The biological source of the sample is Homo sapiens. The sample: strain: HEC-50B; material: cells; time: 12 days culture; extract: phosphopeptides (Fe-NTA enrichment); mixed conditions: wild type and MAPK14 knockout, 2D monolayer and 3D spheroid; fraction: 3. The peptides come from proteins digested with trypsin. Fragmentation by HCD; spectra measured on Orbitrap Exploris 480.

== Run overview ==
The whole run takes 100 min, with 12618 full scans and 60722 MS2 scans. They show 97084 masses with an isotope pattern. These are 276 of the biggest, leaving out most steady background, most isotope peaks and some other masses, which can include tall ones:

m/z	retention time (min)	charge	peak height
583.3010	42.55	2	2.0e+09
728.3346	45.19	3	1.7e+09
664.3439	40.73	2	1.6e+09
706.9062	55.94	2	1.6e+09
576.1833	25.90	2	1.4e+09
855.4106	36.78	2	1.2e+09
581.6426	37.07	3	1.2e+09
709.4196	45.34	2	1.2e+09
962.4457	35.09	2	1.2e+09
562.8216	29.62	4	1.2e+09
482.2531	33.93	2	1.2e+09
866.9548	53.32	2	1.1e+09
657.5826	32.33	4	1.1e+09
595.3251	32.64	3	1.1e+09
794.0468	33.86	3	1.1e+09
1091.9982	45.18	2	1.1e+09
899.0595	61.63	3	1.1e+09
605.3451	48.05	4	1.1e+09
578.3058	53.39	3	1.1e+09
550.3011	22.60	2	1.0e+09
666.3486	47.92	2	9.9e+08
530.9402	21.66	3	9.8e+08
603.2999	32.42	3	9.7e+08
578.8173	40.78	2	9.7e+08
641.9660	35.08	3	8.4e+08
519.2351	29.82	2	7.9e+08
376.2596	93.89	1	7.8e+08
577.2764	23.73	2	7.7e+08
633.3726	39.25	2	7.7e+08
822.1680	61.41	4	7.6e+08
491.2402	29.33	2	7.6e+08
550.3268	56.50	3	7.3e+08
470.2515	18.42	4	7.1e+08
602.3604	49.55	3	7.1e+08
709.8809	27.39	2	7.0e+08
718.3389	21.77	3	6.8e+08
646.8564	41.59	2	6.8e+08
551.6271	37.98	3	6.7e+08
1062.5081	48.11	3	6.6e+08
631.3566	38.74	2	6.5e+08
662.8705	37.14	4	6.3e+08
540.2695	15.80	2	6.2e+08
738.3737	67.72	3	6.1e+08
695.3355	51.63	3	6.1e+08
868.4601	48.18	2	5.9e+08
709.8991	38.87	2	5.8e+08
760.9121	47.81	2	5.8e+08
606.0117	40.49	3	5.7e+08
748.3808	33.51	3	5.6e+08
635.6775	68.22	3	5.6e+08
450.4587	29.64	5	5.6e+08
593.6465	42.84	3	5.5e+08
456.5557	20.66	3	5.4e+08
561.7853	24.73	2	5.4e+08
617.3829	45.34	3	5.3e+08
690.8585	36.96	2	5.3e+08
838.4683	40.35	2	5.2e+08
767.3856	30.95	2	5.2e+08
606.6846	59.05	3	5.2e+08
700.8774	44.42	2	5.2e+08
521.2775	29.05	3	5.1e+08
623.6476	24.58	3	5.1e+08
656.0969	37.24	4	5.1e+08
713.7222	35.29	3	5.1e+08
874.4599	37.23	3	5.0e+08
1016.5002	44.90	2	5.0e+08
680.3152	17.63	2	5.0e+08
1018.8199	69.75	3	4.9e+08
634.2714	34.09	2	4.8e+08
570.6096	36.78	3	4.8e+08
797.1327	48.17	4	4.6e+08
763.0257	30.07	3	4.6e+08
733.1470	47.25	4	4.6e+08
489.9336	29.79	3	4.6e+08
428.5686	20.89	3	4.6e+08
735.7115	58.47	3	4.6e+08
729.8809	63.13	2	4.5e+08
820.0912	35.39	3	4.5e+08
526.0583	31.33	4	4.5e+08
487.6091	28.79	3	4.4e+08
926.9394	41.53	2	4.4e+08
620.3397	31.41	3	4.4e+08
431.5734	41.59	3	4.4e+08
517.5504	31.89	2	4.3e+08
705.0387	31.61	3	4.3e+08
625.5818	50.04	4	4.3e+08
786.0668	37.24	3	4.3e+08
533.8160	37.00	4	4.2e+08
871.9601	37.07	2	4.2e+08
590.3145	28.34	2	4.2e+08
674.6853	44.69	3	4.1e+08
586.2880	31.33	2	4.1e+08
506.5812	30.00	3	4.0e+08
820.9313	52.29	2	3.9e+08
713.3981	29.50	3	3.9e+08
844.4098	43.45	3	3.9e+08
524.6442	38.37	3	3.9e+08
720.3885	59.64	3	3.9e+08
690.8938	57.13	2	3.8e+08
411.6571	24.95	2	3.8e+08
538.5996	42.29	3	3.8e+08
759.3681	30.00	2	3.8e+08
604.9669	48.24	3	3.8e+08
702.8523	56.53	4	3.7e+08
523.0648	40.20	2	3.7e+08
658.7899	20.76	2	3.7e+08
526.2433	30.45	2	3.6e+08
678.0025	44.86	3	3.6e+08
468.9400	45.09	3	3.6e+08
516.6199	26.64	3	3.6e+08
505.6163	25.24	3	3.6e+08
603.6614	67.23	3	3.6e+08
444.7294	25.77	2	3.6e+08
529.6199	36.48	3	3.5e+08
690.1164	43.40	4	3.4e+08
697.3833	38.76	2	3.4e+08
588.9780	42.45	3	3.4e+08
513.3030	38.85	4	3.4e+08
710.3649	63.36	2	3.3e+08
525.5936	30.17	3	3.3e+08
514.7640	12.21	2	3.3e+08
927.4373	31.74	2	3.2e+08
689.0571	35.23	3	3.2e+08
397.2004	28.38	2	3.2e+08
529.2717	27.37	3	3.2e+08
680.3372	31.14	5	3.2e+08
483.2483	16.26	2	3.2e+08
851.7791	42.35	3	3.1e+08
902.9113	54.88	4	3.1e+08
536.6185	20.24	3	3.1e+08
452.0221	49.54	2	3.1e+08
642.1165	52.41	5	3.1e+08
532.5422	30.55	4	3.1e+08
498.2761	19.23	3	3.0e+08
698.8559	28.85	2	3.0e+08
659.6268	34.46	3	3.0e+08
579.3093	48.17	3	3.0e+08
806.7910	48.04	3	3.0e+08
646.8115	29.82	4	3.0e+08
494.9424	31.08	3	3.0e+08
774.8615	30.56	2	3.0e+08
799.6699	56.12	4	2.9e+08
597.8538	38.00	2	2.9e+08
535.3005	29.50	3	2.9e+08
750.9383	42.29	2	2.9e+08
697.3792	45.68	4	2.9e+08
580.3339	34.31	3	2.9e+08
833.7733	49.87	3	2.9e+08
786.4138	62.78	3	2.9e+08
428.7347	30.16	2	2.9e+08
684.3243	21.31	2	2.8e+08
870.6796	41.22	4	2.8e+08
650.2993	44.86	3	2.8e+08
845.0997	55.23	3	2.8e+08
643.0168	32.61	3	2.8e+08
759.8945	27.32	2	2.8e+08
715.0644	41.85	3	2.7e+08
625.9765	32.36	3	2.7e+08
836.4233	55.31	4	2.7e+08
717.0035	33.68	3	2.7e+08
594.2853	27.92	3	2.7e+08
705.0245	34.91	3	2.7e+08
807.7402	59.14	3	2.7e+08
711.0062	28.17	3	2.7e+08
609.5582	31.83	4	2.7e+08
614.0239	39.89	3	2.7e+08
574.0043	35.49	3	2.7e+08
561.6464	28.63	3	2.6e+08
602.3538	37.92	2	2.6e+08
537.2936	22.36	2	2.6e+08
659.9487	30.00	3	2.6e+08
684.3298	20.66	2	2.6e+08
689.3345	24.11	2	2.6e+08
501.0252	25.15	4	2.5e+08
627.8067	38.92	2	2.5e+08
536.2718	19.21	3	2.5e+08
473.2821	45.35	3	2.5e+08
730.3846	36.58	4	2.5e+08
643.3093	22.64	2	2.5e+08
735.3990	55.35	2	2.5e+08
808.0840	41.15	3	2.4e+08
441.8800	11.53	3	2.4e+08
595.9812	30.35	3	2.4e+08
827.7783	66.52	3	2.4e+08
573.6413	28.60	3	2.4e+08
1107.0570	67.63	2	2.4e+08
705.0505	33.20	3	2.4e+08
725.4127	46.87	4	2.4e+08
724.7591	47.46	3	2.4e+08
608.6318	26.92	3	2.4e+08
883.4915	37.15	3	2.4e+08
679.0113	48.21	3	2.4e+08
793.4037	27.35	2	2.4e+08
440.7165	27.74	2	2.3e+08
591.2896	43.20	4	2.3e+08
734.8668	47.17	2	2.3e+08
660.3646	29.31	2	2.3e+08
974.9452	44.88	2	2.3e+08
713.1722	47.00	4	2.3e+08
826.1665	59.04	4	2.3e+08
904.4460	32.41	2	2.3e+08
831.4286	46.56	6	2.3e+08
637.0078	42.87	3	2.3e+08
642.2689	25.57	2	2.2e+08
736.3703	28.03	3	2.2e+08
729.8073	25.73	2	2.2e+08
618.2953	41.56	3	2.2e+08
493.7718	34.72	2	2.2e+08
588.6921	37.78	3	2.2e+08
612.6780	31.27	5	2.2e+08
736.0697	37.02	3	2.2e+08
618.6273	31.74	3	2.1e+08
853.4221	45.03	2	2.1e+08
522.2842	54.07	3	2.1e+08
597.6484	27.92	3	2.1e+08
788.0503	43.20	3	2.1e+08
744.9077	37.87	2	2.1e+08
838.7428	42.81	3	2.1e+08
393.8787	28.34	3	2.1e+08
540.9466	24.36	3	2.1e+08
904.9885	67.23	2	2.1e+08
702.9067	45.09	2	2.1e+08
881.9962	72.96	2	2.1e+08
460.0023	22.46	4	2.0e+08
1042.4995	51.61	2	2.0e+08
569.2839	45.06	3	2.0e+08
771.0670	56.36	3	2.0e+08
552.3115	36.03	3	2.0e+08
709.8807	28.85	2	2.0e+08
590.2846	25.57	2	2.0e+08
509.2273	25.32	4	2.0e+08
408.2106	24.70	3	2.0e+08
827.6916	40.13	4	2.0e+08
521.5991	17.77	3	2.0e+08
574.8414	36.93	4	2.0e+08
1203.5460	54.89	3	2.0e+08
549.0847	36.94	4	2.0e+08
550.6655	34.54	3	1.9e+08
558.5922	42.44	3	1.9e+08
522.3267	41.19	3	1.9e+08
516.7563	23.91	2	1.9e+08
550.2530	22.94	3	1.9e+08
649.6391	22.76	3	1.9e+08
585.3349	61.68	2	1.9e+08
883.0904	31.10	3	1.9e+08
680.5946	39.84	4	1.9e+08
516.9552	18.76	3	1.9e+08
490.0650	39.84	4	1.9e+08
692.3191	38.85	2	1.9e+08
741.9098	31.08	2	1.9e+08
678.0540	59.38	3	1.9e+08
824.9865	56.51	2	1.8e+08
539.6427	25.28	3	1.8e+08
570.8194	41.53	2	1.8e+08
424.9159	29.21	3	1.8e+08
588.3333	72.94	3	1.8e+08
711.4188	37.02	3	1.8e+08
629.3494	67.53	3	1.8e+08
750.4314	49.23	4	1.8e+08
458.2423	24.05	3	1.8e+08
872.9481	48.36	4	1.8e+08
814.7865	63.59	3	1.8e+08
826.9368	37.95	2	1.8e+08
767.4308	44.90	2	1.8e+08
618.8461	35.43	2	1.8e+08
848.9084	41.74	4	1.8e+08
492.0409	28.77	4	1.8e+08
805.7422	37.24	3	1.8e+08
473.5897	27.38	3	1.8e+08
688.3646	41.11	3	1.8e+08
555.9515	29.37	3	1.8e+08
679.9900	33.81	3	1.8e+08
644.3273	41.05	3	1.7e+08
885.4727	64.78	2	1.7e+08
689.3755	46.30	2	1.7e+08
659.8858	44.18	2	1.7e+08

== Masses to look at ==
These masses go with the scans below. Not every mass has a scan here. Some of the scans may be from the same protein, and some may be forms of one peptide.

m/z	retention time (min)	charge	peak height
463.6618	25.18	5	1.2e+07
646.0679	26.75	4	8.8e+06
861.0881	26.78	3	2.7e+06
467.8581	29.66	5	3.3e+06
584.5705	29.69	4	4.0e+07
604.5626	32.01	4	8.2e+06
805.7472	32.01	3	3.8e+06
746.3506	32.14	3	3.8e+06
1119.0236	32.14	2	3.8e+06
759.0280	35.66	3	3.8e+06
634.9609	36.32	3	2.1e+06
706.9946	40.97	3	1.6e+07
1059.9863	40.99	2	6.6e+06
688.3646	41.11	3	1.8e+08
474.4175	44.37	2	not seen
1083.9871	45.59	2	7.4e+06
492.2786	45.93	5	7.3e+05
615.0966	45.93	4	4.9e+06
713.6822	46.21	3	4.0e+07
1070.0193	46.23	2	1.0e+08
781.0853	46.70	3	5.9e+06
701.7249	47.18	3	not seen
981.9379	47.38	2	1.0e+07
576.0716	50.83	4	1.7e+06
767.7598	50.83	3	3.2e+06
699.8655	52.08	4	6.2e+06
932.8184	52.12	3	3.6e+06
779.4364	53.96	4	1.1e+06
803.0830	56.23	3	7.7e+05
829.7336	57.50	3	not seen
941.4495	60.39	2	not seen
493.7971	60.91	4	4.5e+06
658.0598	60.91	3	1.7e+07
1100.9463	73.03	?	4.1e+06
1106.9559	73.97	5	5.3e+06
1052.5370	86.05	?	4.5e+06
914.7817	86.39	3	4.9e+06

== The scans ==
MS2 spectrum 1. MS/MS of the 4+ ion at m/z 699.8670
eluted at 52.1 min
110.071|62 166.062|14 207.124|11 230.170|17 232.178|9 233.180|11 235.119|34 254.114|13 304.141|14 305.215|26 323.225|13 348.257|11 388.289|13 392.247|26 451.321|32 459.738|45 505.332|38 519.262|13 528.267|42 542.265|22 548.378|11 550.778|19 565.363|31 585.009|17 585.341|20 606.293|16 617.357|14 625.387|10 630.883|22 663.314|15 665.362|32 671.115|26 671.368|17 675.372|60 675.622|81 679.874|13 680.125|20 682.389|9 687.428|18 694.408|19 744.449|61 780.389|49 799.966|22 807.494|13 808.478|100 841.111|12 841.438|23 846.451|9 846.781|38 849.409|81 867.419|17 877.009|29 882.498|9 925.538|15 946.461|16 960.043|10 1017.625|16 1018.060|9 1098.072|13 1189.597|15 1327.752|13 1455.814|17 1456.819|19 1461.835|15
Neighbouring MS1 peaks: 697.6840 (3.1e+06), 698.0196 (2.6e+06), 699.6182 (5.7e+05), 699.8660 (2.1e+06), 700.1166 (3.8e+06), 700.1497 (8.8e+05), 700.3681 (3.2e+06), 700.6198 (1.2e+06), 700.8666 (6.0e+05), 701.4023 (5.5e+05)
Sequences that fit:
  (+304.21)-SLC(+57.02)DS(+79.97)PHQNLSRPLLENK(+304.21), firm
Matched peaks: H immonium = 110.071, internal-PH-CO = 207.124, internal-PH = 235.119, intact tag = 305.215, b1 = 392.247, y1 = 451.321, b2 = 505.332, b7-H3PO4 2+ = 542.265, y2 = 565.363, y12 3+ = 585.009, y12 3+ M+1 = 585.341, b8-H3PO4 2+ = 606.293, y13 3+ = 617.357, y8 2+ = 630.883, b9-H3PO4 2+ = 663.314, b3 = 665.362, prec-H3PO4 4+ = 675.372, prec-H3PO4 4+ M+1 = 675.622, y9 2+ = 687.428, y3 = 694.408, y10 2+ = 744.449, b4 = 780.389, y11-NH3 2+ = 799.966, y4 = 807.494, y11 2+ = 808.478, b5-H3PO4 = 849.409, y12 2+ = 877.009, y13 2+ = 925.538, b6-H3PO4 = 946.461, y14-H3PO4 2+ = 960.043, y6 = 1017.625

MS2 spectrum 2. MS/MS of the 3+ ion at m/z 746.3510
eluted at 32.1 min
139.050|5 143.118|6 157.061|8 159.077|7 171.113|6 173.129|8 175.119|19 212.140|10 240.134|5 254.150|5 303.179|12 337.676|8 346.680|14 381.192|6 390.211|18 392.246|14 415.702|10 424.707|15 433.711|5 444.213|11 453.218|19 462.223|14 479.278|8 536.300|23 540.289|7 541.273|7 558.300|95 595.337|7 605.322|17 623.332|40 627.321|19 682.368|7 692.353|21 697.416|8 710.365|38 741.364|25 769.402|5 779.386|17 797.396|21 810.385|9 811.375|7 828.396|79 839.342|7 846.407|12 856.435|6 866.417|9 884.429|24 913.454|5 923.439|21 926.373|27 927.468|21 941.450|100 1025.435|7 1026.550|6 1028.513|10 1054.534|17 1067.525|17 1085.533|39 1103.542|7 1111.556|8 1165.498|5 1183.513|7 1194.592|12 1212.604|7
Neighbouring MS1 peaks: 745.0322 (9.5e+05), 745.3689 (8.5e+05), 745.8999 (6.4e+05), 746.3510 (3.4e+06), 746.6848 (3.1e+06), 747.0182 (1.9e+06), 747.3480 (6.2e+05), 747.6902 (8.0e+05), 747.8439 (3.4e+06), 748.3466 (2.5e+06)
Sequences that fit:
  (+304.21)-SSGSSSSGLGTVSNS(+79.97)PASQR, firm
Matched peaks: internal-GL-CO = 143.118, internal-GT = 159.077, internal-GL = 171.113, y1 = 175.119, y2 = 303.179, y3 = 390.211, b1 = 392.246, b2 = 479.278, b3 = 536.300, y5-H2O = 540.289, y5-NH3 = 541.273, y5 = 558.300, a4 = 595.337, b4-H2O = 605.322, b4 = 623.332, y6-H3PO4 = 627.321, a5 = 682.368, b5-H2O = 692.353, b5 = 710.365, y7-H3PO4 = 741.364, a6 = 769.402, b6-H2O = 779.386, b6 = 797.396, y8-H3PO4 = 828.396, y7 = 839.342, a7 = 856.435, b7-H2O = 866.417, b7 = 884.429, a8 = 913.454, b8-H2O = 923.439, y8 = 926.373, y9-H3PO4 = 927.468, b8 = 941.450, y9 = 1025.435, y10-H3PO4 = 1028.513, b9 = 1054.534, y11-H3PO4 = 1085.533, b10 = 1111.556, y11-H2O = 1165.498, y11 = 1183.513, b11-H2O = 1194.592, b11 = 1212.604

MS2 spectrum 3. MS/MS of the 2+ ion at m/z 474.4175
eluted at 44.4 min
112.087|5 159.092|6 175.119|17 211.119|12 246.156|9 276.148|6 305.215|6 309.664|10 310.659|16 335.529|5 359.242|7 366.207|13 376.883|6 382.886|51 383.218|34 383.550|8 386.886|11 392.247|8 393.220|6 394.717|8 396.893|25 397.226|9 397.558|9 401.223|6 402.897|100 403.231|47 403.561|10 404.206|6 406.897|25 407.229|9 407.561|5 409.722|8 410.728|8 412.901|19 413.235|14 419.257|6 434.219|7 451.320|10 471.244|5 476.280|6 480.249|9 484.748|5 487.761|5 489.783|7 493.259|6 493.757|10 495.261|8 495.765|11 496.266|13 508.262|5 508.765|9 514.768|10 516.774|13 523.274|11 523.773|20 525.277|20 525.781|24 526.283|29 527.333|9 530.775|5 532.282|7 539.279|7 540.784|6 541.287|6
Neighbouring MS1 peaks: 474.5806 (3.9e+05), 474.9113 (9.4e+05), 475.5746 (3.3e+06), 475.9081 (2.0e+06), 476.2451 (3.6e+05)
Sequences that fit: unassigned

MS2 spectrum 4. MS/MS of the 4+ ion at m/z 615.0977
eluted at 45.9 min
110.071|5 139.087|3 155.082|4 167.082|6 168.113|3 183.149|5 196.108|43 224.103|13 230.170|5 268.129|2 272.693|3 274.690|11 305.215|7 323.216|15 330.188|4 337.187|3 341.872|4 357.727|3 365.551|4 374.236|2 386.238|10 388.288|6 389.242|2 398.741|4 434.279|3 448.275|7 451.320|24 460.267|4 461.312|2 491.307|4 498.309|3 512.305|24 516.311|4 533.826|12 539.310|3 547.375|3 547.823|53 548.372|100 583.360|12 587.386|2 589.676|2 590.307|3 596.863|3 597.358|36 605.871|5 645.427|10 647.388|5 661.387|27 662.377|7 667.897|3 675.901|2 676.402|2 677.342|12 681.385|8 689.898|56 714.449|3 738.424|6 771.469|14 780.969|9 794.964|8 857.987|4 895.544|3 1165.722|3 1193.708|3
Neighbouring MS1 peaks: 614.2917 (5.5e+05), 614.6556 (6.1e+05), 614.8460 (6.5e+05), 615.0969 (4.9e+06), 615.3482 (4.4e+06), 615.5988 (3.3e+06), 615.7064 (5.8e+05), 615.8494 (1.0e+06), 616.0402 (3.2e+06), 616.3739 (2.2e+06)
Sequences that fit:
  (+304.21)-RTPHVQAVQGPLGS(+79.97)PPK(+304.21), firm
Matched peaks: H immonium = 110.071, internal-GP = 155.082, y2 2+ = 274.690, intact tag = 305.215, y3 2+ = 323.216, b6 3+ = 341.872, y4-H3PO4 2+ = 357.727, b7 3+ = 365.551, y5-H3PO4 2+ = 386.238, b4 2+ = 398.741, b5 2+ = 448.275, y1 = 451.320, b10 3+ = 460.267, b1 = 461.312, y7-H3PO4 2+ = 491.307, b6 2+ = 512.305, b7-NH3 2+ = 539.310, b7 2+ = 547.823, y2 = 548.372, b8 2+ = 597.358, y3 = 645.427, b9 2+ = 661.387, b10-NH3 2+ = 681.385, b10 2+ = 689.898, y4-H3PO4 = 714.449, b11 2+ = 738.424, y5-H3PO4 = 771.469, b12 2+ = 794.964, b14-H3PO4 2+ = 857.987, b5 = 895.544, b8 = 1193.708

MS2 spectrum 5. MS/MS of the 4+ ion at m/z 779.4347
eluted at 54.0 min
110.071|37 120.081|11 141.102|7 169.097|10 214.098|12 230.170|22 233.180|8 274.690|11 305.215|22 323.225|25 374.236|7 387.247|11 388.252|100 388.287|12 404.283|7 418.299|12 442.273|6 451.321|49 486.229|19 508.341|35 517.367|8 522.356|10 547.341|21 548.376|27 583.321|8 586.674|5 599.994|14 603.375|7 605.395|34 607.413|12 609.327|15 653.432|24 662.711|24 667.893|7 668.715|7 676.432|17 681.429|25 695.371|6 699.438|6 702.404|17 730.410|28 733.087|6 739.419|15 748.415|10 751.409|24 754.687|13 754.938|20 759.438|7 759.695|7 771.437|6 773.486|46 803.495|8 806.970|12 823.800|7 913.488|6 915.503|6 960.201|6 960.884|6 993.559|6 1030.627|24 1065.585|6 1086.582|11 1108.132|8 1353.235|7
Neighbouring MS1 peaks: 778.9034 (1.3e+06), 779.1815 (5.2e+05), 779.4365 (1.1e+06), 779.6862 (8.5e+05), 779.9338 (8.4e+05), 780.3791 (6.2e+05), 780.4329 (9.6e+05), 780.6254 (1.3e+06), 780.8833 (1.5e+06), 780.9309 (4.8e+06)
Sequences that fit:
  (+304.21)-LEPK(+304.21)EESPT(+79.97)RIN(+0.98)GSIPAGPK(+304.21) at M+1, fair
  (+304.21)-LEPK(+304.21)EES(+79.97)PTRINGSIPAGPK(+304.21) at M+2, speculative
Matched peaks under the best match: y2 2+ = 274.690, intact tag = 305.215, y5 2+ = 387.247, b1 = 418.299, y1 = 451.321, b2 = 547.341, y2 = 548.376, b5 2+ = 603.375, y3 = 605.395, b6 2+ = 667.893, y4 = 676.432, b12 3+ = 695.371, b7-H2O 2+ = 702.404, prec-H3PO4 4+ = 754.687, prec-H3PO4 4+ M+1 = 754.938, y5 = 773.486, b12-H3PO4 2+ = 993.559, y8 = 1030.627, b14-H3PO4 2+ = 1065.585

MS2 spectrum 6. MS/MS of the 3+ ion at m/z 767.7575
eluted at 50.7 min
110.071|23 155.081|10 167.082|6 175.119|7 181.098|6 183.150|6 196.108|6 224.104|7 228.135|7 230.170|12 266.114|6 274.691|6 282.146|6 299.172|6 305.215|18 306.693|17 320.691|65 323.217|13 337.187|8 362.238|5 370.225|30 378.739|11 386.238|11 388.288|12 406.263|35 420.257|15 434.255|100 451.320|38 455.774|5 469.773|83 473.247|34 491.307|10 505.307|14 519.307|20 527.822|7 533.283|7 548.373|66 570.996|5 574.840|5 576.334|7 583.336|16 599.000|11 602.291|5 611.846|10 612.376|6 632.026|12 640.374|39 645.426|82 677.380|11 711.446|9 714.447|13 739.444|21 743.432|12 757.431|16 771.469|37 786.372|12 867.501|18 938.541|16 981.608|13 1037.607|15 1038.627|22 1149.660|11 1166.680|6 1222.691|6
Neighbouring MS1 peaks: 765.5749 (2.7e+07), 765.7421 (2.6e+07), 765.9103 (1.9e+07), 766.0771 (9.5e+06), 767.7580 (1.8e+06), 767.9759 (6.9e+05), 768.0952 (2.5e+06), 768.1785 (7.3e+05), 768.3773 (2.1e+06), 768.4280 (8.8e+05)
Relative to scan 4, the neutral mass is about 156.11 Da lighter. Recurring here: that scan's y1, y2, y2 2+, y3 and y3 2+. Shifted by that mass, divided by the ion's charge: that scan's b4 2+ to 320.691 (b3 2+ here), b5 to 739.444 (b4 here), b5 2+ to 370.225 (b4 2+ here), b6 2+ to 434.255 (b5 2+ here), b7 2+ to 469.773 (b6 2+ here).
Sequences that fit:
  (+304.21)-TPHVQAVQGPLGS(+79.97)PPK(+304.21), firm
Matched peaks: H immonium = 110.071, internal-GP = 155.081, internal-VQ = 228.135, y2 2+ = 274.691, internal-VQA = 299.172, intact tag = 305.215, b3 2+ = 320.691, y3 2+ = 323.217, b4 2+ = 370.225, y5-H3PO4 2+ = 386.238, b1 = 406.263, b5 2+ = 434.255, y1 = 451.320, b6 2+ = 469.773, y7-H3PO4 2+ = 491.307, b7 2+ = 519.307, internal-PHVQA = 533.283, y2 = 548.373, b8 2+ = 583.336, b9 2+ = 611.846, a3 = 612.376, b3 = 640.374, y3 = 645.426, a4 = 711.446, y4-H3PO4 = 714.447, b4 = 739.444, y5-H3PO4 = 771.469, b5 = 867.501, b6 = 938.541, y7-H3PO4 = 981.608, b7 = 1037.607, y8-H3PO4 = 1038.627, y9-H3PO4 = 1166.680, b9 = 1222.691

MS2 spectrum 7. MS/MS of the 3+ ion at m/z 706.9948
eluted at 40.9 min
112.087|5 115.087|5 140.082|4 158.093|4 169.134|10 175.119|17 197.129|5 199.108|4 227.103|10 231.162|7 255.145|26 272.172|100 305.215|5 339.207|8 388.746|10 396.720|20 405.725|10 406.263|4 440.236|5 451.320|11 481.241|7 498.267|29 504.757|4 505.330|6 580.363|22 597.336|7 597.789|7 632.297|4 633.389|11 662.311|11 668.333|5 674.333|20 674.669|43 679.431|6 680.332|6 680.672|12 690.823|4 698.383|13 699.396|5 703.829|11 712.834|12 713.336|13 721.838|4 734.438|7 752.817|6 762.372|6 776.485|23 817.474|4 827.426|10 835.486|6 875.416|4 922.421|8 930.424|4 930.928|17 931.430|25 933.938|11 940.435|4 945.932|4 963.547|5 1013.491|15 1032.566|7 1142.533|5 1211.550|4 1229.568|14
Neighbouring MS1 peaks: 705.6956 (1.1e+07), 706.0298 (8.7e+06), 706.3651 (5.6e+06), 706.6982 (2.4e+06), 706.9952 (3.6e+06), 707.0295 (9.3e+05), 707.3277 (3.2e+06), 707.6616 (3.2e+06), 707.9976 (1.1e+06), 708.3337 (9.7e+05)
Sequences that fit:
  (+304.21)-RFS(+79.97)DSEGEETVPEPR, firm
Matched peaks: R-NH3 immonium = 112.087, y1-NH3 = 158.093, internal-VP-CO = 169.134, y1 = 175.119, internal-VP = 197.129, internal-PE-CO = 199.108, internal-PE = 227.103, b1 2+ = 231.162, y2-NH3 = 255.145, y2 = 272.172, intact tag = 305.215, b3-H3PO4 2+ = 339.207, b4-H3PO4 2+ = 396.720, b5-H3PO4 2+ = 440.236, y4-NH3 = 481.241, y4 = 498.267, b6-H3PO4 2+ = 504.757, y5 = 597.336, b8-H3PO4 2+ = 597.789, b9-H3PO4 2+ = 662.311, prec-H3PO4 3+ = 674.333, prec-H3PO4 3+ M+1 = 674.669, y6 = 698.383, b10-H3PO4 2+ = 712.834, b10-H3PO4 2+ M+1 = 713.336, b10-H2O 2+ = 752.817, b11-H3PO4 2+ = 762.372, y7 = 827.426, b13-H3PO4 2+ = 875.416, y9 = 1013.491, y10 = 1142.533, y11-H2O = 1211.550, y11 = 1229.568

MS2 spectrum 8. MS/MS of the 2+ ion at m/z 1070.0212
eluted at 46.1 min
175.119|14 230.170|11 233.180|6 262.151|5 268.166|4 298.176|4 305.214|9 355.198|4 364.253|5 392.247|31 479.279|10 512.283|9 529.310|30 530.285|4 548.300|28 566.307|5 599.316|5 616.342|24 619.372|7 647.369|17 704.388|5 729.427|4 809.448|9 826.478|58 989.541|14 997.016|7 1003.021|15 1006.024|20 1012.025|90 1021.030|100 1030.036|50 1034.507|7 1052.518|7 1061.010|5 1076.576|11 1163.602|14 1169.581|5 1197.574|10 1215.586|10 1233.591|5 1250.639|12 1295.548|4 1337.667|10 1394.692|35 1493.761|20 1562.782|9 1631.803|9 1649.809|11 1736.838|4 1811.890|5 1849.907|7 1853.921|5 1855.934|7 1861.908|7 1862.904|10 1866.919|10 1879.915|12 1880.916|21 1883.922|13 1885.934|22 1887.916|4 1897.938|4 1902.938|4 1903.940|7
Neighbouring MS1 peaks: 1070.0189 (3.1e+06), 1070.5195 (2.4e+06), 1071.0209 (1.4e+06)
Sequences that fit:
  (+304.21)-SSS(+79.97)VGSSSSYPISPAVSR, firm
Matched peaks: y1 = 175.119, y2 = 262.151, internal-PAV = 268.166, internal-PIS = 298.176, intact tag = 305.214, internal-SPAV = 355.198, a1 = 364.253, b1 = 392.247, b2 = 479.279, y5-NH3 = 512.283, y5 = 529.310, b3-H3PO4 = 548.300, y6-NH3 = 599.316, y6 = 616.342, b4-H3PO4 = 647.369, b5-H3PO4 = 704.388, y7 = 729.427, y8-NH3 = 809.448, y8 = 826.478, y9 = 989.541, prec-H3PO4 2+ = 1021.030, b9-H3PO4 = 1052.518, prec-H2O 2+ = 1061.010, y10 = 1076.576, y11 = 1163.602, b10-H3PO4 = 1215.586, y12 = 1250.639, b10-H2O = 1295.548, y13 = 1337.667, y14 = 1394.692, y15 = 1493.761, y16-H3PO4 = 1562.782, y17-H3PO4 = 1649.809

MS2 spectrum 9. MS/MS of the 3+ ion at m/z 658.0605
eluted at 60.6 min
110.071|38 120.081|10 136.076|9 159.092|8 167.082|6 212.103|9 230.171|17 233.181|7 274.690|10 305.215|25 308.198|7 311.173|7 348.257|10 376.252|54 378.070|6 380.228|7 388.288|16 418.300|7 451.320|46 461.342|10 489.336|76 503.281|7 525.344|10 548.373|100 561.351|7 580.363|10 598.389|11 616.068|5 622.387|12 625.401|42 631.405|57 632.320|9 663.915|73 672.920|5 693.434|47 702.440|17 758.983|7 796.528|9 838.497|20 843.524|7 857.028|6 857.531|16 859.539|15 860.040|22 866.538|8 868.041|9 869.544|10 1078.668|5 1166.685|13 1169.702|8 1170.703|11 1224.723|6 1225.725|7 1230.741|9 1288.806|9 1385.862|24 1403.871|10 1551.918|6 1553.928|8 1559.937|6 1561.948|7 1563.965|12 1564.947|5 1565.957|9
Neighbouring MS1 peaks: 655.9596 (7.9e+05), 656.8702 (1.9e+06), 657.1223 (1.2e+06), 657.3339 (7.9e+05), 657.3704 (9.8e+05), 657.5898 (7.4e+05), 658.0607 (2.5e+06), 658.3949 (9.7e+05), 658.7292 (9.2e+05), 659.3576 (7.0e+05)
Sequences that fit:
  (+304.21)-ALPPLPRPPT(+79.97)PK(+304.21), firm
Matched peaks: y2 2+ = 274.690, intact tag = 305.215, internal-LPP = 308.198, a1 = 348.257, b1 = 376.252, y1 = 451.320, a2 = 461.342, b2 = 489.336, b7 2+ = 525.344, y2 = 548.373, internal-PPLPR = 561.351, prec-H3PO4 3+ = 625.401, y3-H3PO4 = 631.405, b10-H3PO4 2+ = 663.915, y10-H3PO4 2+ = 693.434, b5 = 796.528, y7-H3PO4 = 1078.668, y9-H3PO4 = 1288.806, y10-H3PO4 = 1385.862

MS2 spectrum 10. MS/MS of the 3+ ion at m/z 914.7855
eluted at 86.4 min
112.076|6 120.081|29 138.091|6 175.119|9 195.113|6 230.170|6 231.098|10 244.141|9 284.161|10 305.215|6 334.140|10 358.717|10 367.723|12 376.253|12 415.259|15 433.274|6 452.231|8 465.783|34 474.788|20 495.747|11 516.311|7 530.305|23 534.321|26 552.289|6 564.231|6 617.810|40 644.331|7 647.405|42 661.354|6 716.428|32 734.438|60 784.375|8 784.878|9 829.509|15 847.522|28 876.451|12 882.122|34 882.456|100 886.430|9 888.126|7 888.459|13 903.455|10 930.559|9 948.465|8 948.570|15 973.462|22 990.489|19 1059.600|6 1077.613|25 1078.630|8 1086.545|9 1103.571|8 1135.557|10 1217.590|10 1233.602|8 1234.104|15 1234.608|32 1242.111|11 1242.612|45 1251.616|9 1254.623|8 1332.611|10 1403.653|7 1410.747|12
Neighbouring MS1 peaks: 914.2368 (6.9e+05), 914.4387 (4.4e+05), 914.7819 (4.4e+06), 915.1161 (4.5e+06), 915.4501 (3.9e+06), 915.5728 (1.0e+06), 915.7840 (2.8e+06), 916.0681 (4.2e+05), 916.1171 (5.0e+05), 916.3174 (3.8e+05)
Sequences that fit:
  (+304.21)-AGTLSITEFADMLSGNAGGFRS(+79.97)R, good
Matched peaks: F immonium = 120.081, y1 = 175.119, internal-TE = 231.098, y2-H3PO4 = 244.141, intact tag = 305.215, internal-FAD = 334.140, b1 = 376.253, b2-H2O = 415.259, b2 = 433.274, y9-H3PO4 2+ = 452.231, y10-H3PO4 2+ = 495.747, b3-H2O = 516.311, b3 = 534.321, y11-H3PO4 2+ = 552.289, y12-H3PO4 2+ = 617.810, b4 = 647.405, y6-H3PO4 = 661.354, b5-H2O = 716.428, b5 = 734.438, y15-H3PO4 2+ = 784.375, y15-H3PO4 2+ M+1 = 784.878, b6-H2O = 829.509, b6 = 847.522, prec-H3PO4 3+ = 882.122, prec-H3PO4 3+ M+1 = 882.456, y9-H3PO4 = 903.455, b7-H2O = 930.559, b7 = 948.570, y10-H3PO4 = 990.489, b8-H2O = 1059.600, b8 = 1077.613, y11-H3PO4 = 1103.571, y12-H3PO4 = 1234.608, b11 = 1410.747

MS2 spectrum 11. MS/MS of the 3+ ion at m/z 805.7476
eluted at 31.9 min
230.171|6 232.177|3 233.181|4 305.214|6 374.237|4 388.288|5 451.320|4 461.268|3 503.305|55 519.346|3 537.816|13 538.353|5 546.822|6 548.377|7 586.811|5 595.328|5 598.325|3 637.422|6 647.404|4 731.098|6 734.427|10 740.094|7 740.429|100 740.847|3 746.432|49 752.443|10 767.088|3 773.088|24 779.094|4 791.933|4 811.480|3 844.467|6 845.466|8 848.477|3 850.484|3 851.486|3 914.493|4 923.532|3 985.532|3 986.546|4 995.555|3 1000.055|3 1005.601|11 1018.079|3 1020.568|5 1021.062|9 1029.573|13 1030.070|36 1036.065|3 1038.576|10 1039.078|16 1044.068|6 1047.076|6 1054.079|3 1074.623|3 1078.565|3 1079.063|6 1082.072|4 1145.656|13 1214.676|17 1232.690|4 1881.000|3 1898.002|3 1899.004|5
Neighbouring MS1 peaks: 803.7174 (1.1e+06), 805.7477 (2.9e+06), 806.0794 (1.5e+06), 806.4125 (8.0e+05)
Sequences that fit:
  (+304.21)-S(+79.97)SHK(+304.21)DS(+79.97)PRDVSK(+304.21), good
  (+304.21)-SS(+79.97)HK(+304.21)DS(+79.97)PRDVSK(+304.21), speculative
Matched peaks under the best match: intact tag = 305.214, y1 = 451.320, b2-H3PO4 = 461.268, y6 2+ = 503.305, y7-H3PO4 2+ = 537.816, y2 = 538.353, y8-H3PO4 2+ = 595.328, b3-H3PO4 = 598.325, y3 = 637.422, y4 = 752.443, prec-H3PO4 3+ = 773.088, y9-H3PO4 2+ = 811.480, y11-H3PO4 2+ = 923.532, y6 = 1005.601, y7-H3PO4 = 1074.623, b5-H3PO4 = 1145.656

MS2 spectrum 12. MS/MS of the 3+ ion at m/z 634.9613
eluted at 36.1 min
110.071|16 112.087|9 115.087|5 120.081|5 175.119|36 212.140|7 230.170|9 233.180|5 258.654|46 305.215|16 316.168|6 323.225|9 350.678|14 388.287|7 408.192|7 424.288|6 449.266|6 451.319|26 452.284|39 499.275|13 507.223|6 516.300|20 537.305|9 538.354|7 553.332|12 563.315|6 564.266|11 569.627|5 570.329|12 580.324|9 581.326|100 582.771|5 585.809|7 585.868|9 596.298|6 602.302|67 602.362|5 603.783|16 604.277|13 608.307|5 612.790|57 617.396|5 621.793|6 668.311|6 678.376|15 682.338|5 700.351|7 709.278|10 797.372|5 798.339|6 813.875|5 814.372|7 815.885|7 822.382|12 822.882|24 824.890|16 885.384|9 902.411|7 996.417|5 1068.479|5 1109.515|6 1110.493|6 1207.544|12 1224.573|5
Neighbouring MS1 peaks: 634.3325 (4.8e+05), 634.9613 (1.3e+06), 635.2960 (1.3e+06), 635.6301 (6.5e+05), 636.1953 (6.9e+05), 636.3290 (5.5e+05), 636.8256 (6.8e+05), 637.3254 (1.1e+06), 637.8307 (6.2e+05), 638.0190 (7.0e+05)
Sequences that fit:
  (+304.21)-FEPPQSDS(+79.97)DGQRR, firm
Matched peaks: R-NH3 immonium = 112.087, F immonium = 120.081, y1 = 175.119, y4 2+ = 258.654, intact tag = 305.215, y5 2+ = 316.168, y6-H3PO4 2+ = 350.678, y7-H3PO4 2+ = 408.192, a1 = 424.288, b1 = 452.284, y4-NH3 = 499.275, y4 = 516.300, a2 = 553.332, b2-H2O = 563.315, y10-H3PO4 2+ = 564.266, b2 = 581.326, prec-H3PO4 3+ = 602.302, y11-H3PO4 2+ = 612.790, b3 = 678.376, y6-H3PO4 = 700.351, y8-H3PO4 = 902.411, y11-H3PO4 = 1224.573

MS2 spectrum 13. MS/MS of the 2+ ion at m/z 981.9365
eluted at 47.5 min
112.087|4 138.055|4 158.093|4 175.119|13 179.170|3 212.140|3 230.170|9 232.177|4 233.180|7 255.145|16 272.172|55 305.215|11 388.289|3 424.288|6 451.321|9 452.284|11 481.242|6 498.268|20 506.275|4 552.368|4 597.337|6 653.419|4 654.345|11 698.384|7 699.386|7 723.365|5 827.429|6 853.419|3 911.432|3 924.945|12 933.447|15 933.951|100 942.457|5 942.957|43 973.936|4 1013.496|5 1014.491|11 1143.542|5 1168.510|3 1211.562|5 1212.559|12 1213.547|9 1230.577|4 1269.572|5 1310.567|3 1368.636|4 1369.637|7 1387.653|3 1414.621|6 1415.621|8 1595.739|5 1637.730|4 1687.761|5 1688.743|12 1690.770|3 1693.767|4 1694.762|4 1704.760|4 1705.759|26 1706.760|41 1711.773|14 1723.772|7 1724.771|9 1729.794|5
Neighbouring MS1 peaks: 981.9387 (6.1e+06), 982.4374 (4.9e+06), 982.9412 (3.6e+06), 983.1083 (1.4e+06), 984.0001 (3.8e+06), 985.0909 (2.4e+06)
Compared with scan 7, the neutral mass is about 156.10 Da lighter. The peaks in common include that scan's y1, y2, y4, y5, y6, y7 and y9.
Sequences that fit:
  (+304.21)-FSDS(+79.97)EGEETVPEPR, firm
Matched peaks: R-NH3 immonium = 112.087, y1-NH3 = 158.093, y1 = 175.119, y2-NH3 = 255.145, y2 = 272.172, intact tag = 305.215, a1 = 424.288, b1 = 452.284, y4-NH3 = 481.242, y4 = 498.268, y5 = 597.337, b3 = 654.345, y6 = 698.384, b4-H3PO4 = 723.365, y7 = 827.429, y9 = 1013.496, y11-H3PO4 = 1211.562, b13-H3PO4 = 1690.770

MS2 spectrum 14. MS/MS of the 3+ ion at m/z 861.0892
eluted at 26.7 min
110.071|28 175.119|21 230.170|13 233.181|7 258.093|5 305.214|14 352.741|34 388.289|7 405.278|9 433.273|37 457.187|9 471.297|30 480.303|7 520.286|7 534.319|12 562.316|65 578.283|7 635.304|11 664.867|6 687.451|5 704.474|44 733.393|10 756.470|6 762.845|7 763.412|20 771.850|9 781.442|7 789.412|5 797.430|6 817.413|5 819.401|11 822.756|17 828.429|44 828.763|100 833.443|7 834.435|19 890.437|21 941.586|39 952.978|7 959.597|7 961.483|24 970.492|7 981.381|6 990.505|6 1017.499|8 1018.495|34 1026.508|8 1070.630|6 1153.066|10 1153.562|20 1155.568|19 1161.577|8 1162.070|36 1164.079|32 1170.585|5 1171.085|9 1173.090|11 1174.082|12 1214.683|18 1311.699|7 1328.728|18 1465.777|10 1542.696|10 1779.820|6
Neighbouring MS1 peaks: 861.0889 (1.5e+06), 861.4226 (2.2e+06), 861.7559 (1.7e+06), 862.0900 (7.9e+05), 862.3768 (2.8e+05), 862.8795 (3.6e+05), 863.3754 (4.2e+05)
Sequences that fit:
  (+304.21)-QEPC(+57.02)AQHNGSEPAS(+79.97)PK(+304.21)R, firm
Matched peaks: H immonium = 110.071, y1 = 175.119, internal-PC(+57.02) = 258.093, intact tag = 305.214, y3 2+ = 352.741, a1 = 405.278, b1 = 433.273, internal-PC(+57.02)AQ = 457.187, y6-H3PO4 2+ = 471.297, y6 2+ = 520.286, a2 = 534.319, b2 = 562.316, b7 2+ = 578.283, b8 2+ = 635.304, y10-H3PO4 2+ = 664.867, y3-NH3 = 687.451, y3 = 704.474, y11-H3PO4 2+ = 733.393, b11-H2O 2+ = 762.845, b11 2+ = 771.850, y12-H3PO4 2+ = 797.430, b4 = 819.401, prec-H3PO4 3+ = 828.429, prec-H3PO4 3+ M+1 = 828.763, b5 = 890.437, y6-H3PO4 = 941.586, y15-H3PO4 2+ = 961.483, a6 = 990.505, b6 = 1018.495, y7-H3PO4 = 1070.630, y9-H3PO4 = 1214.683, y10-H3PO4 = 1328.728, y11-H3PO4 = 1465.777, b11 = 1542.696, b14-H3PO4 = 1779.820

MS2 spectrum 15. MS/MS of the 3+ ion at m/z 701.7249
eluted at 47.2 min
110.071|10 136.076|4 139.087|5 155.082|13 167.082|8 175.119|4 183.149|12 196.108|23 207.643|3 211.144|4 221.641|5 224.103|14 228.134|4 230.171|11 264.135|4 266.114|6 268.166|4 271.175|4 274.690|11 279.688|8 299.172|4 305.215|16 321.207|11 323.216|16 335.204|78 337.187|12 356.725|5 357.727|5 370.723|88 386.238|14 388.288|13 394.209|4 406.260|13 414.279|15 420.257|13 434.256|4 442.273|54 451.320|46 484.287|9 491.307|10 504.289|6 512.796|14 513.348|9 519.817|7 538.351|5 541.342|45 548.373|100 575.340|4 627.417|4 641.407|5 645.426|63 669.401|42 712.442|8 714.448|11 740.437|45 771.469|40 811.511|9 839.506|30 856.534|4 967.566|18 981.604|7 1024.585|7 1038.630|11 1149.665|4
Relative to scan 6, the neutral mass is about 198.10 Da lighter. Shared peaks include that scan's y1, y2, y2 2+, y3 and y3 2+. Shifted by that mass, divided by the ion's charge: that scan's b3 to 442.273 (b1 here), b3 2+ to 221.641 (b1 2+ here), b4 to 541.342 (b2 here), b4 2+ to 271.175 (b2 2+ here), b5 to 669.401 (b3 here).
Sequences that fit:
  (+304.21)-HVQAVQGPLGS(+79.97)PPK(+304.21), firm
Matched peaks: H immonium = 110.071, internal-GP = 155.082, internal-PL-CO = 183.149, internal-PL = 211.144, b1 2+ = 221.641, internal-VQ = 228.134, internal-GPL = 268.166, b2 2+ = 271.175, y2 2+ = 274.690, internal-VQA = 299.172, intact tag = 305.215, y3 2+ = 323.216, b3 2+ = 335.204, y4-H3PO4 2+ = 357.727, b4 2+ = 370.723, y5-H3PO4 2+ = 386.238, a1 = 414.279, b5 2+ = 420.257, b1 = 442.273, y1 = 451.320, b6 2+ = 484.287, y7-H3PO4 2+ = 491.307, b7-NH3 2+ = 504.289, b7 2+ = 512.796, a2 = 513.348, y8-H3PO4 2+ = 519.817, b2 = 541.342, y2 = 548.373, y3-H2O = 627.417, a3 = 641.407, y3 = 645.426, b3 = 669.401, a4 = 712.442, y4-H3PO4 = 714.448, b4 = 740.437, y5-H3PO4 = 771.469, a5 = 811.511, b5 = 839.506, b6 = 967.566, y7-H3PO4 = 981.604, b7 = 1024.585, y8-H3PO4 = 1038.630

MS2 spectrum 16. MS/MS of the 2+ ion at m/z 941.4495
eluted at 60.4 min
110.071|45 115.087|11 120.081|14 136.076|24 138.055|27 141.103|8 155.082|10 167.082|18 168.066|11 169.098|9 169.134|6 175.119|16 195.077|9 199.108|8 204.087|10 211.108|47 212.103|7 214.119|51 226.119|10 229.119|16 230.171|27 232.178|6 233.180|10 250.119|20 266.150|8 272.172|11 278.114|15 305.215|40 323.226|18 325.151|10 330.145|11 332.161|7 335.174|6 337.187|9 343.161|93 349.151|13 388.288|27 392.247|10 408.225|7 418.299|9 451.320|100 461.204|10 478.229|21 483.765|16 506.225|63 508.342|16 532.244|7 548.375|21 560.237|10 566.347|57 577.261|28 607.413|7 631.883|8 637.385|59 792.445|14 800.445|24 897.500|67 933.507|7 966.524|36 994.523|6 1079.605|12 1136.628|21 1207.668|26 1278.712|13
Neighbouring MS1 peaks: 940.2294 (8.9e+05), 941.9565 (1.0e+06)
Sequences that fit:
  (+42.01)-SVNYAAGLS(+79.97)PYADK(+304.21), firm
Matched peaks: Y immonium = 136.076, b2-H2O = 211.108, internal-VN = 214.119, b2 = 229.119, internal-NY-CO = 250.119, internal-NY = 278.114, intact tag = 305.215, b3-H2O = 325.151, internal-PYA = 332.161, b3 = 343.161, internal-NYA = 349.151, y1 = 451.320, a4 = 478.229, b4 = 506.225, b5-NH3 = 560.237, y2 = 566.347, b5 = 577.261, y3 = 637.385, y4 = 800.445, y5 = 897.500, y6-H3PO4 = 966.524, y7-H3PO4 = 1079.605, y8-H3PO4 = 1136.628, y9-H3PO4 = 1207.668, y10-H3PO4 = 1278.712

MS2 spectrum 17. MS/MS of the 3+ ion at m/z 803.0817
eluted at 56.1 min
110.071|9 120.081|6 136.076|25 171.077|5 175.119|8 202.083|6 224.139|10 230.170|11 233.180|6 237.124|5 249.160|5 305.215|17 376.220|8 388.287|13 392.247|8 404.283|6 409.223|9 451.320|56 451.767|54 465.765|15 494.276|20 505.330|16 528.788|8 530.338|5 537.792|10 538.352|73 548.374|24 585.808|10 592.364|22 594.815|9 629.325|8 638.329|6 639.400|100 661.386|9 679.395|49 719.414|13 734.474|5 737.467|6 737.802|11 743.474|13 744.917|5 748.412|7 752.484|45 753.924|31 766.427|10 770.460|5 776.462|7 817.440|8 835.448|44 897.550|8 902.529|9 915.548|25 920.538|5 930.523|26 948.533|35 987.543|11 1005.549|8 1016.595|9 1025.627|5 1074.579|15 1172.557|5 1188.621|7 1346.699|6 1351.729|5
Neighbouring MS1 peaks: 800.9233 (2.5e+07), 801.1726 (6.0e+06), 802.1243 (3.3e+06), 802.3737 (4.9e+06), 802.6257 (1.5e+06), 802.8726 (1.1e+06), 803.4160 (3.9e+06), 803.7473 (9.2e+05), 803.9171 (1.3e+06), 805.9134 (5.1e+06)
Sequences that fit:
  (+304.21)-SLSSSS(+79.97)IGSNSTYLTSK(+304.21), good
Matched peaks: Y immonium = 136.076, internal-SN = 202.083, intact tag = 305.215, b1 = 392.247, y1 = 451.320, b2 = 505.330, y2 = 538.352, b3 = 592.364, y3 = 639.400, b4-H2O = 661.386, b4 = 679.395, y4-H2O = 734.474, b5-H2O = 748.412, y4 = 752.484, b5 = 766.427, b6-H3PO4 = 835.448, y5 = 915.548, b7-H3PO4 = 948.533, b8-H3PO4 = 1005.549, y6 = 1016.595, b9-H2O = 1172.557

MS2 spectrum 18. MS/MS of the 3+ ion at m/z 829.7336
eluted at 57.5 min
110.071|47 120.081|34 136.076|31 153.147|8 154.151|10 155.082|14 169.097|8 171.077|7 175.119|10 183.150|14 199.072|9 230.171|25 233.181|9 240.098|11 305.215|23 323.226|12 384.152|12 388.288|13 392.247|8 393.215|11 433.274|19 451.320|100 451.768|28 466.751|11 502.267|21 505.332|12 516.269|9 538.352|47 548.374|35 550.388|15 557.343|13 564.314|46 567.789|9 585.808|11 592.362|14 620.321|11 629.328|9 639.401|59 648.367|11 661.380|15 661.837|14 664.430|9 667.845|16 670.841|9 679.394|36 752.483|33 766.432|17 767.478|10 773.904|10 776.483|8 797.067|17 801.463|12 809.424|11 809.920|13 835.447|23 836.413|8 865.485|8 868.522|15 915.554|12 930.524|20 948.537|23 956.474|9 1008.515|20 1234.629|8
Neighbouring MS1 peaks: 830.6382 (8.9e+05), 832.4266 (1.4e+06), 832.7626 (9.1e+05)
Sequences that fit:
  (+304.21)-SLSSSS(+79.97)IGS(+79.97)NSTYLTSK(+304.21), tentative
  (+304.21)-SLSSSS(+79.97)IGSNS(+79.97)TYLTSK(+304.21), speculative
  (+304.21)-SLSSSS(+79.97)IGSNST(+79.97)YLTSK(+304.21), speculative
  (+304.21)-SLSSSSIGS(+79.97)NS(+79.97)TYLTSK(+304.21), speculative
Matched peaks under the best match: Y immonium = 136.076, intact tag = 305.215, b1 = 392.247, y1 = 451.320, b2 = 505.332, y2 = 538.352, b3 = 592.362, y3 = 639.401, b4-H2O = 661.380, b4 = 679.394, y4 = 752.483, b5 = 766.432, b6-H3PO4 = 835.447, y5 = 915.554, b7-H3PO4 = 948.537

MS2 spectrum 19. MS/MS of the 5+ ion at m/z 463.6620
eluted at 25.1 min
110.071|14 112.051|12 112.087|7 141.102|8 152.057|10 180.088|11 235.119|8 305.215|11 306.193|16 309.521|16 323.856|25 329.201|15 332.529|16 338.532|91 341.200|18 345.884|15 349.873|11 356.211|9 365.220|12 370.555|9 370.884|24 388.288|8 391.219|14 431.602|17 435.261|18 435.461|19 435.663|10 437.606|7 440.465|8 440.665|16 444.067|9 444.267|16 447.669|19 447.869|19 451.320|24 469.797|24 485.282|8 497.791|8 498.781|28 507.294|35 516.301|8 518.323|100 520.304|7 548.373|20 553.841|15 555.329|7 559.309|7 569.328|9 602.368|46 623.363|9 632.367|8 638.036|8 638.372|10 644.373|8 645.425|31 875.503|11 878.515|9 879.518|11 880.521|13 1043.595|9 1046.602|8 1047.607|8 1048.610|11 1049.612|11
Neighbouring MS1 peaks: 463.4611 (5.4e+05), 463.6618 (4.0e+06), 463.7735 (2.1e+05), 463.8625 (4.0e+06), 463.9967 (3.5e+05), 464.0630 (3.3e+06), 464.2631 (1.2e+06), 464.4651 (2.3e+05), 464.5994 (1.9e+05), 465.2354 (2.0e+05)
Sequences that fit:
  (+304.21)-RERPTS(+79.97)PAPHRPPK(+304.21), firm
Matched peaks: H immonium = 110.071, R-NH3 immonium = 112.087, intact tag = 305.215, y6 3+ = 345.884, b3-NH3 2+ = 365.220, internal-PHR = 391.219, prec-H3PO4 5+ = 444.067, prec-H3PO4 5+ M+1 = 444.267, y1 = 451.320, y5 2+ = 469.797, b6-H3PO4 2+ = 507.294, y6 2+ = 518.323, y2 = 548.373, y7 2+ = 553.841, internal-PAPHR = 559.309, y8 2+ = 602.368, y3 = 645.425

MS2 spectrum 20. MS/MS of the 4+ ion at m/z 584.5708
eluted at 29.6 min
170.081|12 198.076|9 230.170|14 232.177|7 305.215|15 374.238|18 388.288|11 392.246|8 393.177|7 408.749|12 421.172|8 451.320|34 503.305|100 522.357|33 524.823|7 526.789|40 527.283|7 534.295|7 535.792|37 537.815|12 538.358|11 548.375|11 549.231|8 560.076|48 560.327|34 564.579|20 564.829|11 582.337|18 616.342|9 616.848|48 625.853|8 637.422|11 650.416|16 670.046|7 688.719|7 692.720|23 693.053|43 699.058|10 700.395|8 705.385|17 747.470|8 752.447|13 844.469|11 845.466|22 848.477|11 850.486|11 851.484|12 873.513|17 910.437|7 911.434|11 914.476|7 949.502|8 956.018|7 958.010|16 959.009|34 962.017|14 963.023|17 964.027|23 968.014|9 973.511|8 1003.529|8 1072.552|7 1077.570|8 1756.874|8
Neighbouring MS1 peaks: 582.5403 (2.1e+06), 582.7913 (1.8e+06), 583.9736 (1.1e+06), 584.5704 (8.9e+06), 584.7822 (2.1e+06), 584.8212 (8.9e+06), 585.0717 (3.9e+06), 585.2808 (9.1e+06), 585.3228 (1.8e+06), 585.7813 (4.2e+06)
Against scan 11, this peptide measures about 79.97 Da lighter. The peaks in common include that scan's y1, y3, y4 and y6 2+.
Sequences that fit:
  (+304.21)-SSHK(+304.21)DS(+79.97)PRDVSK(+304.21), firm
Matched peaks: intact tag = 305.215, b1 = 392.246, y1 = 451.320, y6 2+ = 503.305, b4 2+ = 524.823, y7-H3PO4 2+ = 537.815, prec-H3PO4 4+ = 560.076, prec-H3PO4 4+ M+1 = 560.327, b5 2+ = 582.337, b3 = 616.342, b6-H3PO4 2+ = 616.848, y3 = 637.422, y4 = 752.447

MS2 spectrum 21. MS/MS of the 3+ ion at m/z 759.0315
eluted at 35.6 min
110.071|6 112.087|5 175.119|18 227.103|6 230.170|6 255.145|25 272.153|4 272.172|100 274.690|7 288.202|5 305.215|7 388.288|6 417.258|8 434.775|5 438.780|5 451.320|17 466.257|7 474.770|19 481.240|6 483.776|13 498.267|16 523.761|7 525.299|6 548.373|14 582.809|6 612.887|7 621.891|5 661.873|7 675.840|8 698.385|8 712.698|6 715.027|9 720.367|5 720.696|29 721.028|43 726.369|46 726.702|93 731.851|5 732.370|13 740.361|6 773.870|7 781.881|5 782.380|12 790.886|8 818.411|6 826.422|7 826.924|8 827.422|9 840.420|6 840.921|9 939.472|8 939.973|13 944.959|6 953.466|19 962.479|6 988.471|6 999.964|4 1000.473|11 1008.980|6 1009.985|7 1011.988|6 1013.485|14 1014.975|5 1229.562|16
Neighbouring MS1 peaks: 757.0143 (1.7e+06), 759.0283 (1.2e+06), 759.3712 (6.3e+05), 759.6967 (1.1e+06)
Compared with scan 7, the neutral mass is about 156.11 Da heavier. Shared peaks include scan 7's y1, y2, y4, y6, y7, y9 and y11.
Sequences that fit:
  (+304.21)-RRFS(+79.97)DSEGEETVPEPR, firm
Matched peaks: R-NH3 immonium = 112.087, y1 = 175.119, internal-PE = 227.103, y2-NH3 = 255.145, y2 = 272.172, intact tag = 305.215, b4-H3PO4 2+ = 417.258, b5-H3PO4 2+ = 474.770, y4-NH3 = 481.240, y4 = 498.267, b5 2+ = 523.761, b7-H3PO4 2+ = 582.809, b9-H3PO4 2+ = 675.840, y6 = 698.385, prec-H3PO4 3+ = 726.369, prec-H3PO4 3+ M+1 = 726.702, b10-H3PO4 2+ = 740.361, b11-H3PO4 2+ = 790.886, y7 = 827.422, b12-H3PO4 2+ = 840.420, b12-H3PO4 2+ M+1 = 840.921, b14-H3PO4 2+ = 953.466, y9 = 1013.485, y11 = 1229.562

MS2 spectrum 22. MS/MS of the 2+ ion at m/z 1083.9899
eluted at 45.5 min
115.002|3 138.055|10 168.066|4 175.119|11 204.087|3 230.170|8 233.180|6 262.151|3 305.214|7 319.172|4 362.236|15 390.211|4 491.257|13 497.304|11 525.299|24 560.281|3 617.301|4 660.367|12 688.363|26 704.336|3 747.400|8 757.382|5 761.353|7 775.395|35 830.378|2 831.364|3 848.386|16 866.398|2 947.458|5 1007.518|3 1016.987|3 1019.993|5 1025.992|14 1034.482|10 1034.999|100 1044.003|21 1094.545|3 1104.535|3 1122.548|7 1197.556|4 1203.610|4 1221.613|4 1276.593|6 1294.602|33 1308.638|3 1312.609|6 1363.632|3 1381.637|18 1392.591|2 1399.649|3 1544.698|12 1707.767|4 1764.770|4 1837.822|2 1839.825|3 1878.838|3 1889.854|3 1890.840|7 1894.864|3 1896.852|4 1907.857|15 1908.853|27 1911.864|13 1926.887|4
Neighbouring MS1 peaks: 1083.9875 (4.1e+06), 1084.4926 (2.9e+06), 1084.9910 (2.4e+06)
Sequences that fit:
  (+304.21)-GYYSPYSVSGSGS(+79.97)TAGSR, good
Matched peaks: y1 = 175.119, y2 = 262.151, intact tag = 305.214, y3 = 319.172, b1 = 362.236, y4 = 390.211, y5 = 491.257, a2 = 497.304, b2 = 525.299, y6-H3PO4 = 560.281, y7-H3PO4 = 617.301, a3 = 660.367, b3 = 688.363, y8-H3PO4 = 704.336, a4 = 747.400, b4-H2O = 757.382, y9-H3PO4 = 761.353, b4 = 775.395, y10-H3PO4 = 848.386, y11-H3PO4 = 947.458, y12-H3PO4 = 1034.482, prec-H3PO4 2+ = 1034.999, a7 = 1094.545, b7-H2O = 1104.535, b7 = 1122.548, y13-H3PO4 = 1197.556, b8-H2O = 1203.610, b8 = 1221.613, y14-H3PO4 = 1294.602, b9 = 1308.638, y15-H3PO4 = 1381.637, y14 = 1392.591, y16-H3PO4 = 1544.698, y17-H3PO4 = 1707.767, b17-H3PO4 = 1894.864

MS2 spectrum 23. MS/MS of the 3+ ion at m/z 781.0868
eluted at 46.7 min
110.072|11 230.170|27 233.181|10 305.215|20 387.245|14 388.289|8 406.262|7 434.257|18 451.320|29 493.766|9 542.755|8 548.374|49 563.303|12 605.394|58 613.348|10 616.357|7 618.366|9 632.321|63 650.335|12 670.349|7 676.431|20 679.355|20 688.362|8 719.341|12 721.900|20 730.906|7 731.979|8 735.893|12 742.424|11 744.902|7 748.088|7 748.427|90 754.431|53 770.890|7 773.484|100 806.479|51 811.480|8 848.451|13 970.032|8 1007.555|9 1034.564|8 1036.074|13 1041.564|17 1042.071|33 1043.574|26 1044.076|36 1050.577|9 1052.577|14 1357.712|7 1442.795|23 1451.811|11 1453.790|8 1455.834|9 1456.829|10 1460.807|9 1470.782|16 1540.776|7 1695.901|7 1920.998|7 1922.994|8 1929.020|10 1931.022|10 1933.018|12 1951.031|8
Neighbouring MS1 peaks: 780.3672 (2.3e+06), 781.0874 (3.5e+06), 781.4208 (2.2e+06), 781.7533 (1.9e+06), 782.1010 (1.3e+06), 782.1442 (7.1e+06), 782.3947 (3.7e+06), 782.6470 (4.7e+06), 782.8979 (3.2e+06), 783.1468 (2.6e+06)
Sequences that fit:
  (+304.21)-EES(+79.97)PTRINGSIPAGPK(+304.21), good
Matched peaks: intact tag = 305.215, y5 2+ = 387.245, a1 = 406.262, b1 = 434.257, y1 = 451.320, b6-H3PO4 2+ = 493.766, b6 2+ = 542.755, y2 = 548.374, b2 = 563.303, y3 = 605.394, b3-H3PO4 = 632.321, y4 = 676.431, b10-H3PO4 2+ = 679.355, b10-H2O 2+ = 719.341, b11-H3PO4 2+ = 735.893, prec-H3PO4 3+ = 748.427, y5 = 773.484, y13 2+ = 806.479, b14-H3PO4 2+ = 848.451, b10-H3PO4 = 1357.712, b11-H3PO4 = 1470.782, b14-H3PO4 = 1695.901

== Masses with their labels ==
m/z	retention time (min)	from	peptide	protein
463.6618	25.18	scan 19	(+304.21)-RERPTS(+79.97)PAPHRPPK(+304.21)	SIRT6
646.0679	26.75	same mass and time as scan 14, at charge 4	(+304.21)-QEPC(+57.02)AQHNGSEPAS(+79.97)PK(+304.21)R	SIRT6
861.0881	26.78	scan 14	(+304.21)-QEPC(+57.02)AQHNGSEPAS(+79.97)PK(+304.21)R	SIRT6
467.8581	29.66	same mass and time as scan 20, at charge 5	(+304.21)-SSHK(+304.21)DS(+79.97)PRDVSK(+304.21)	U2SURP
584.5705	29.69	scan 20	(+304.21)-SSHK(+304.21)DS(+79.97)PRDVSK(+304.21)	U2SURP
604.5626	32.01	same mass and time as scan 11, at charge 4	(+304.21)-S(+79.97)SHK(+304.21)DS(+79.97)PRDVSK(+304.21) (site uncertain)	U2SURP
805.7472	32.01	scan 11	(+304.21)-S(+79.97)SHK(+304.21)DS(+79.97)PRDVSK(+304.21) (site uncertain)	U2SURP
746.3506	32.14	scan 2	(+304.21)-SSGSSSSGLGTVSNS(+79.97)PASQR	PHF8
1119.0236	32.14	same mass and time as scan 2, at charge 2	(+304.21)-SSGSSSSGLGTVSNS(+79.97)PASQR	PHF8
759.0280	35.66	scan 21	(+304.21)-RRFS(+79.97)DSEGEETVPEPR	CLN3
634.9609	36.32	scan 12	(+304.21)-FEPPQSDS(+79.97)DGQRR	U2SURP
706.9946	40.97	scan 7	(+304.21)-RFS(+79.97)DSEGEETVPEPR	CLN3
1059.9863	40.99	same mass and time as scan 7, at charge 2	(+304.21)-RFS(+79.97)DSEGEETVPEPR	CLN3
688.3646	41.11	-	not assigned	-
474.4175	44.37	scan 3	not assigned	-
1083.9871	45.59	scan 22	(+304.21)-GYYSPYSVSGSGS(+79.97)TAGSR	PLEC
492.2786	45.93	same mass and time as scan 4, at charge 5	(+304.21)-RTPHVQAVQGPLGS(+79.97)PPK(+304.21)	PLEC
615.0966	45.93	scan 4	(+304.21)-RTPHVQAVQGPLGS(+79.97)PPK(+304.21)	PLEC
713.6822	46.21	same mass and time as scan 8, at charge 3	(+304.21)-SSS(+79.97)VGSSSSYPISPAVSR	PLEC
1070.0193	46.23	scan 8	(+304.21)-SSS(+79.97)VGSSSSYPISPAVSR	PLEC
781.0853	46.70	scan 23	(+304.21)-EES(+79.97)PTRINGSIPAGPK(+304.21)	SIRT6
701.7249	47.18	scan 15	(+304.21)-HVQAVQGPLGS(+79.97)PPK(+304.21)	PLEC
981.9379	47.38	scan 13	(+304.21)-FSDS(+79.97)EGEETVPEPR	CLN3
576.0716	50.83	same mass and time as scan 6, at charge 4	(+304.21)-TPHVQAVQGPLGS(+79.97)PPK(+304.21)	PLEC
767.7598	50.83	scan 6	(+304.21)-TPHVQAVQGPLGS(+79.97)PPK(+304.21)	PLEC
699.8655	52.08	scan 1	(+304.21)-SLC(+57.02)DS(+79.97)PHQNLSRPLLENK(+304.21)	U2SURP
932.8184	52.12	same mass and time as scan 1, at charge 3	(+304.21)-SLC(+57.02)DS(+79.97)PHQNLSRPLLENK(+304.21)	U2SURP
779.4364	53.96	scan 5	(+304.21)-LEPK(+304.21)EESPT(+79.97)RIN(+0.98)GSIPAGPK(+304.21) at M+1 (modification uncertain)	SIRT6
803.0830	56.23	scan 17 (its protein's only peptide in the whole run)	(+304.21)-SLSSSS(+79.97)IGSNSTYLTSK(+304.21)	ADGRG6 (rests on one peptide)
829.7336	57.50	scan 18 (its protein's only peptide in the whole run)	(+304.21)-SLSSSS(+79.97)IGS(+79.97)NSTYLTSK(+304.21) (site uncertain)	ADGRG6 (rests on one peptide)
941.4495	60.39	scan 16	(+42.01)-SVNYAAGLS(+79.97)PYADK(+304.21)	SIRT6
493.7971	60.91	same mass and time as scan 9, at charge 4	(+304.21)-ALPPLPRPPT(+79.97)PK(+304.21)	SIRT6
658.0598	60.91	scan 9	(+304.21)-ALPPLPRPPT(+79.97)PK(+304.21)	SIRT6
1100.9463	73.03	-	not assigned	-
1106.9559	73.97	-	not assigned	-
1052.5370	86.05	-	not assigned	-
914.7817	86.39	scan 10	(+304.21)-AGTLSITEFADMLSGNAGGFRS(+79.97)R	PLEC

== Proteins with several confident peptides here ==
- Scans 1, 11, 12 and 20: 3 peptides of U2 snRNP-associated SURP motif-containing protein (U2SURP, O15042). These scans cover residues 63-80, 231-243 and 969-980 of its 1029 residues.
- Scans 4, 6, 8, 10, 15 and 22: 6 peptides of Plectin (PLEC, Q15149). These scans cover residues 112-128, 4361-4401 and 4610-4627 of its 4684 residues.
- Scans 5, 9, 14, 16, 19 and 23: 6 peptides of NAD-dependent protein deacylase sirtuin-6 (SIRT6, Q8N6T7). These scans cover residues 2-15 and 285-346 of its 355 residues.
- Scans 7, 13 and 21: 3 peptides of Battenin (CLN3, Q13286). These scans cover residues 9-24 of its 438 residues.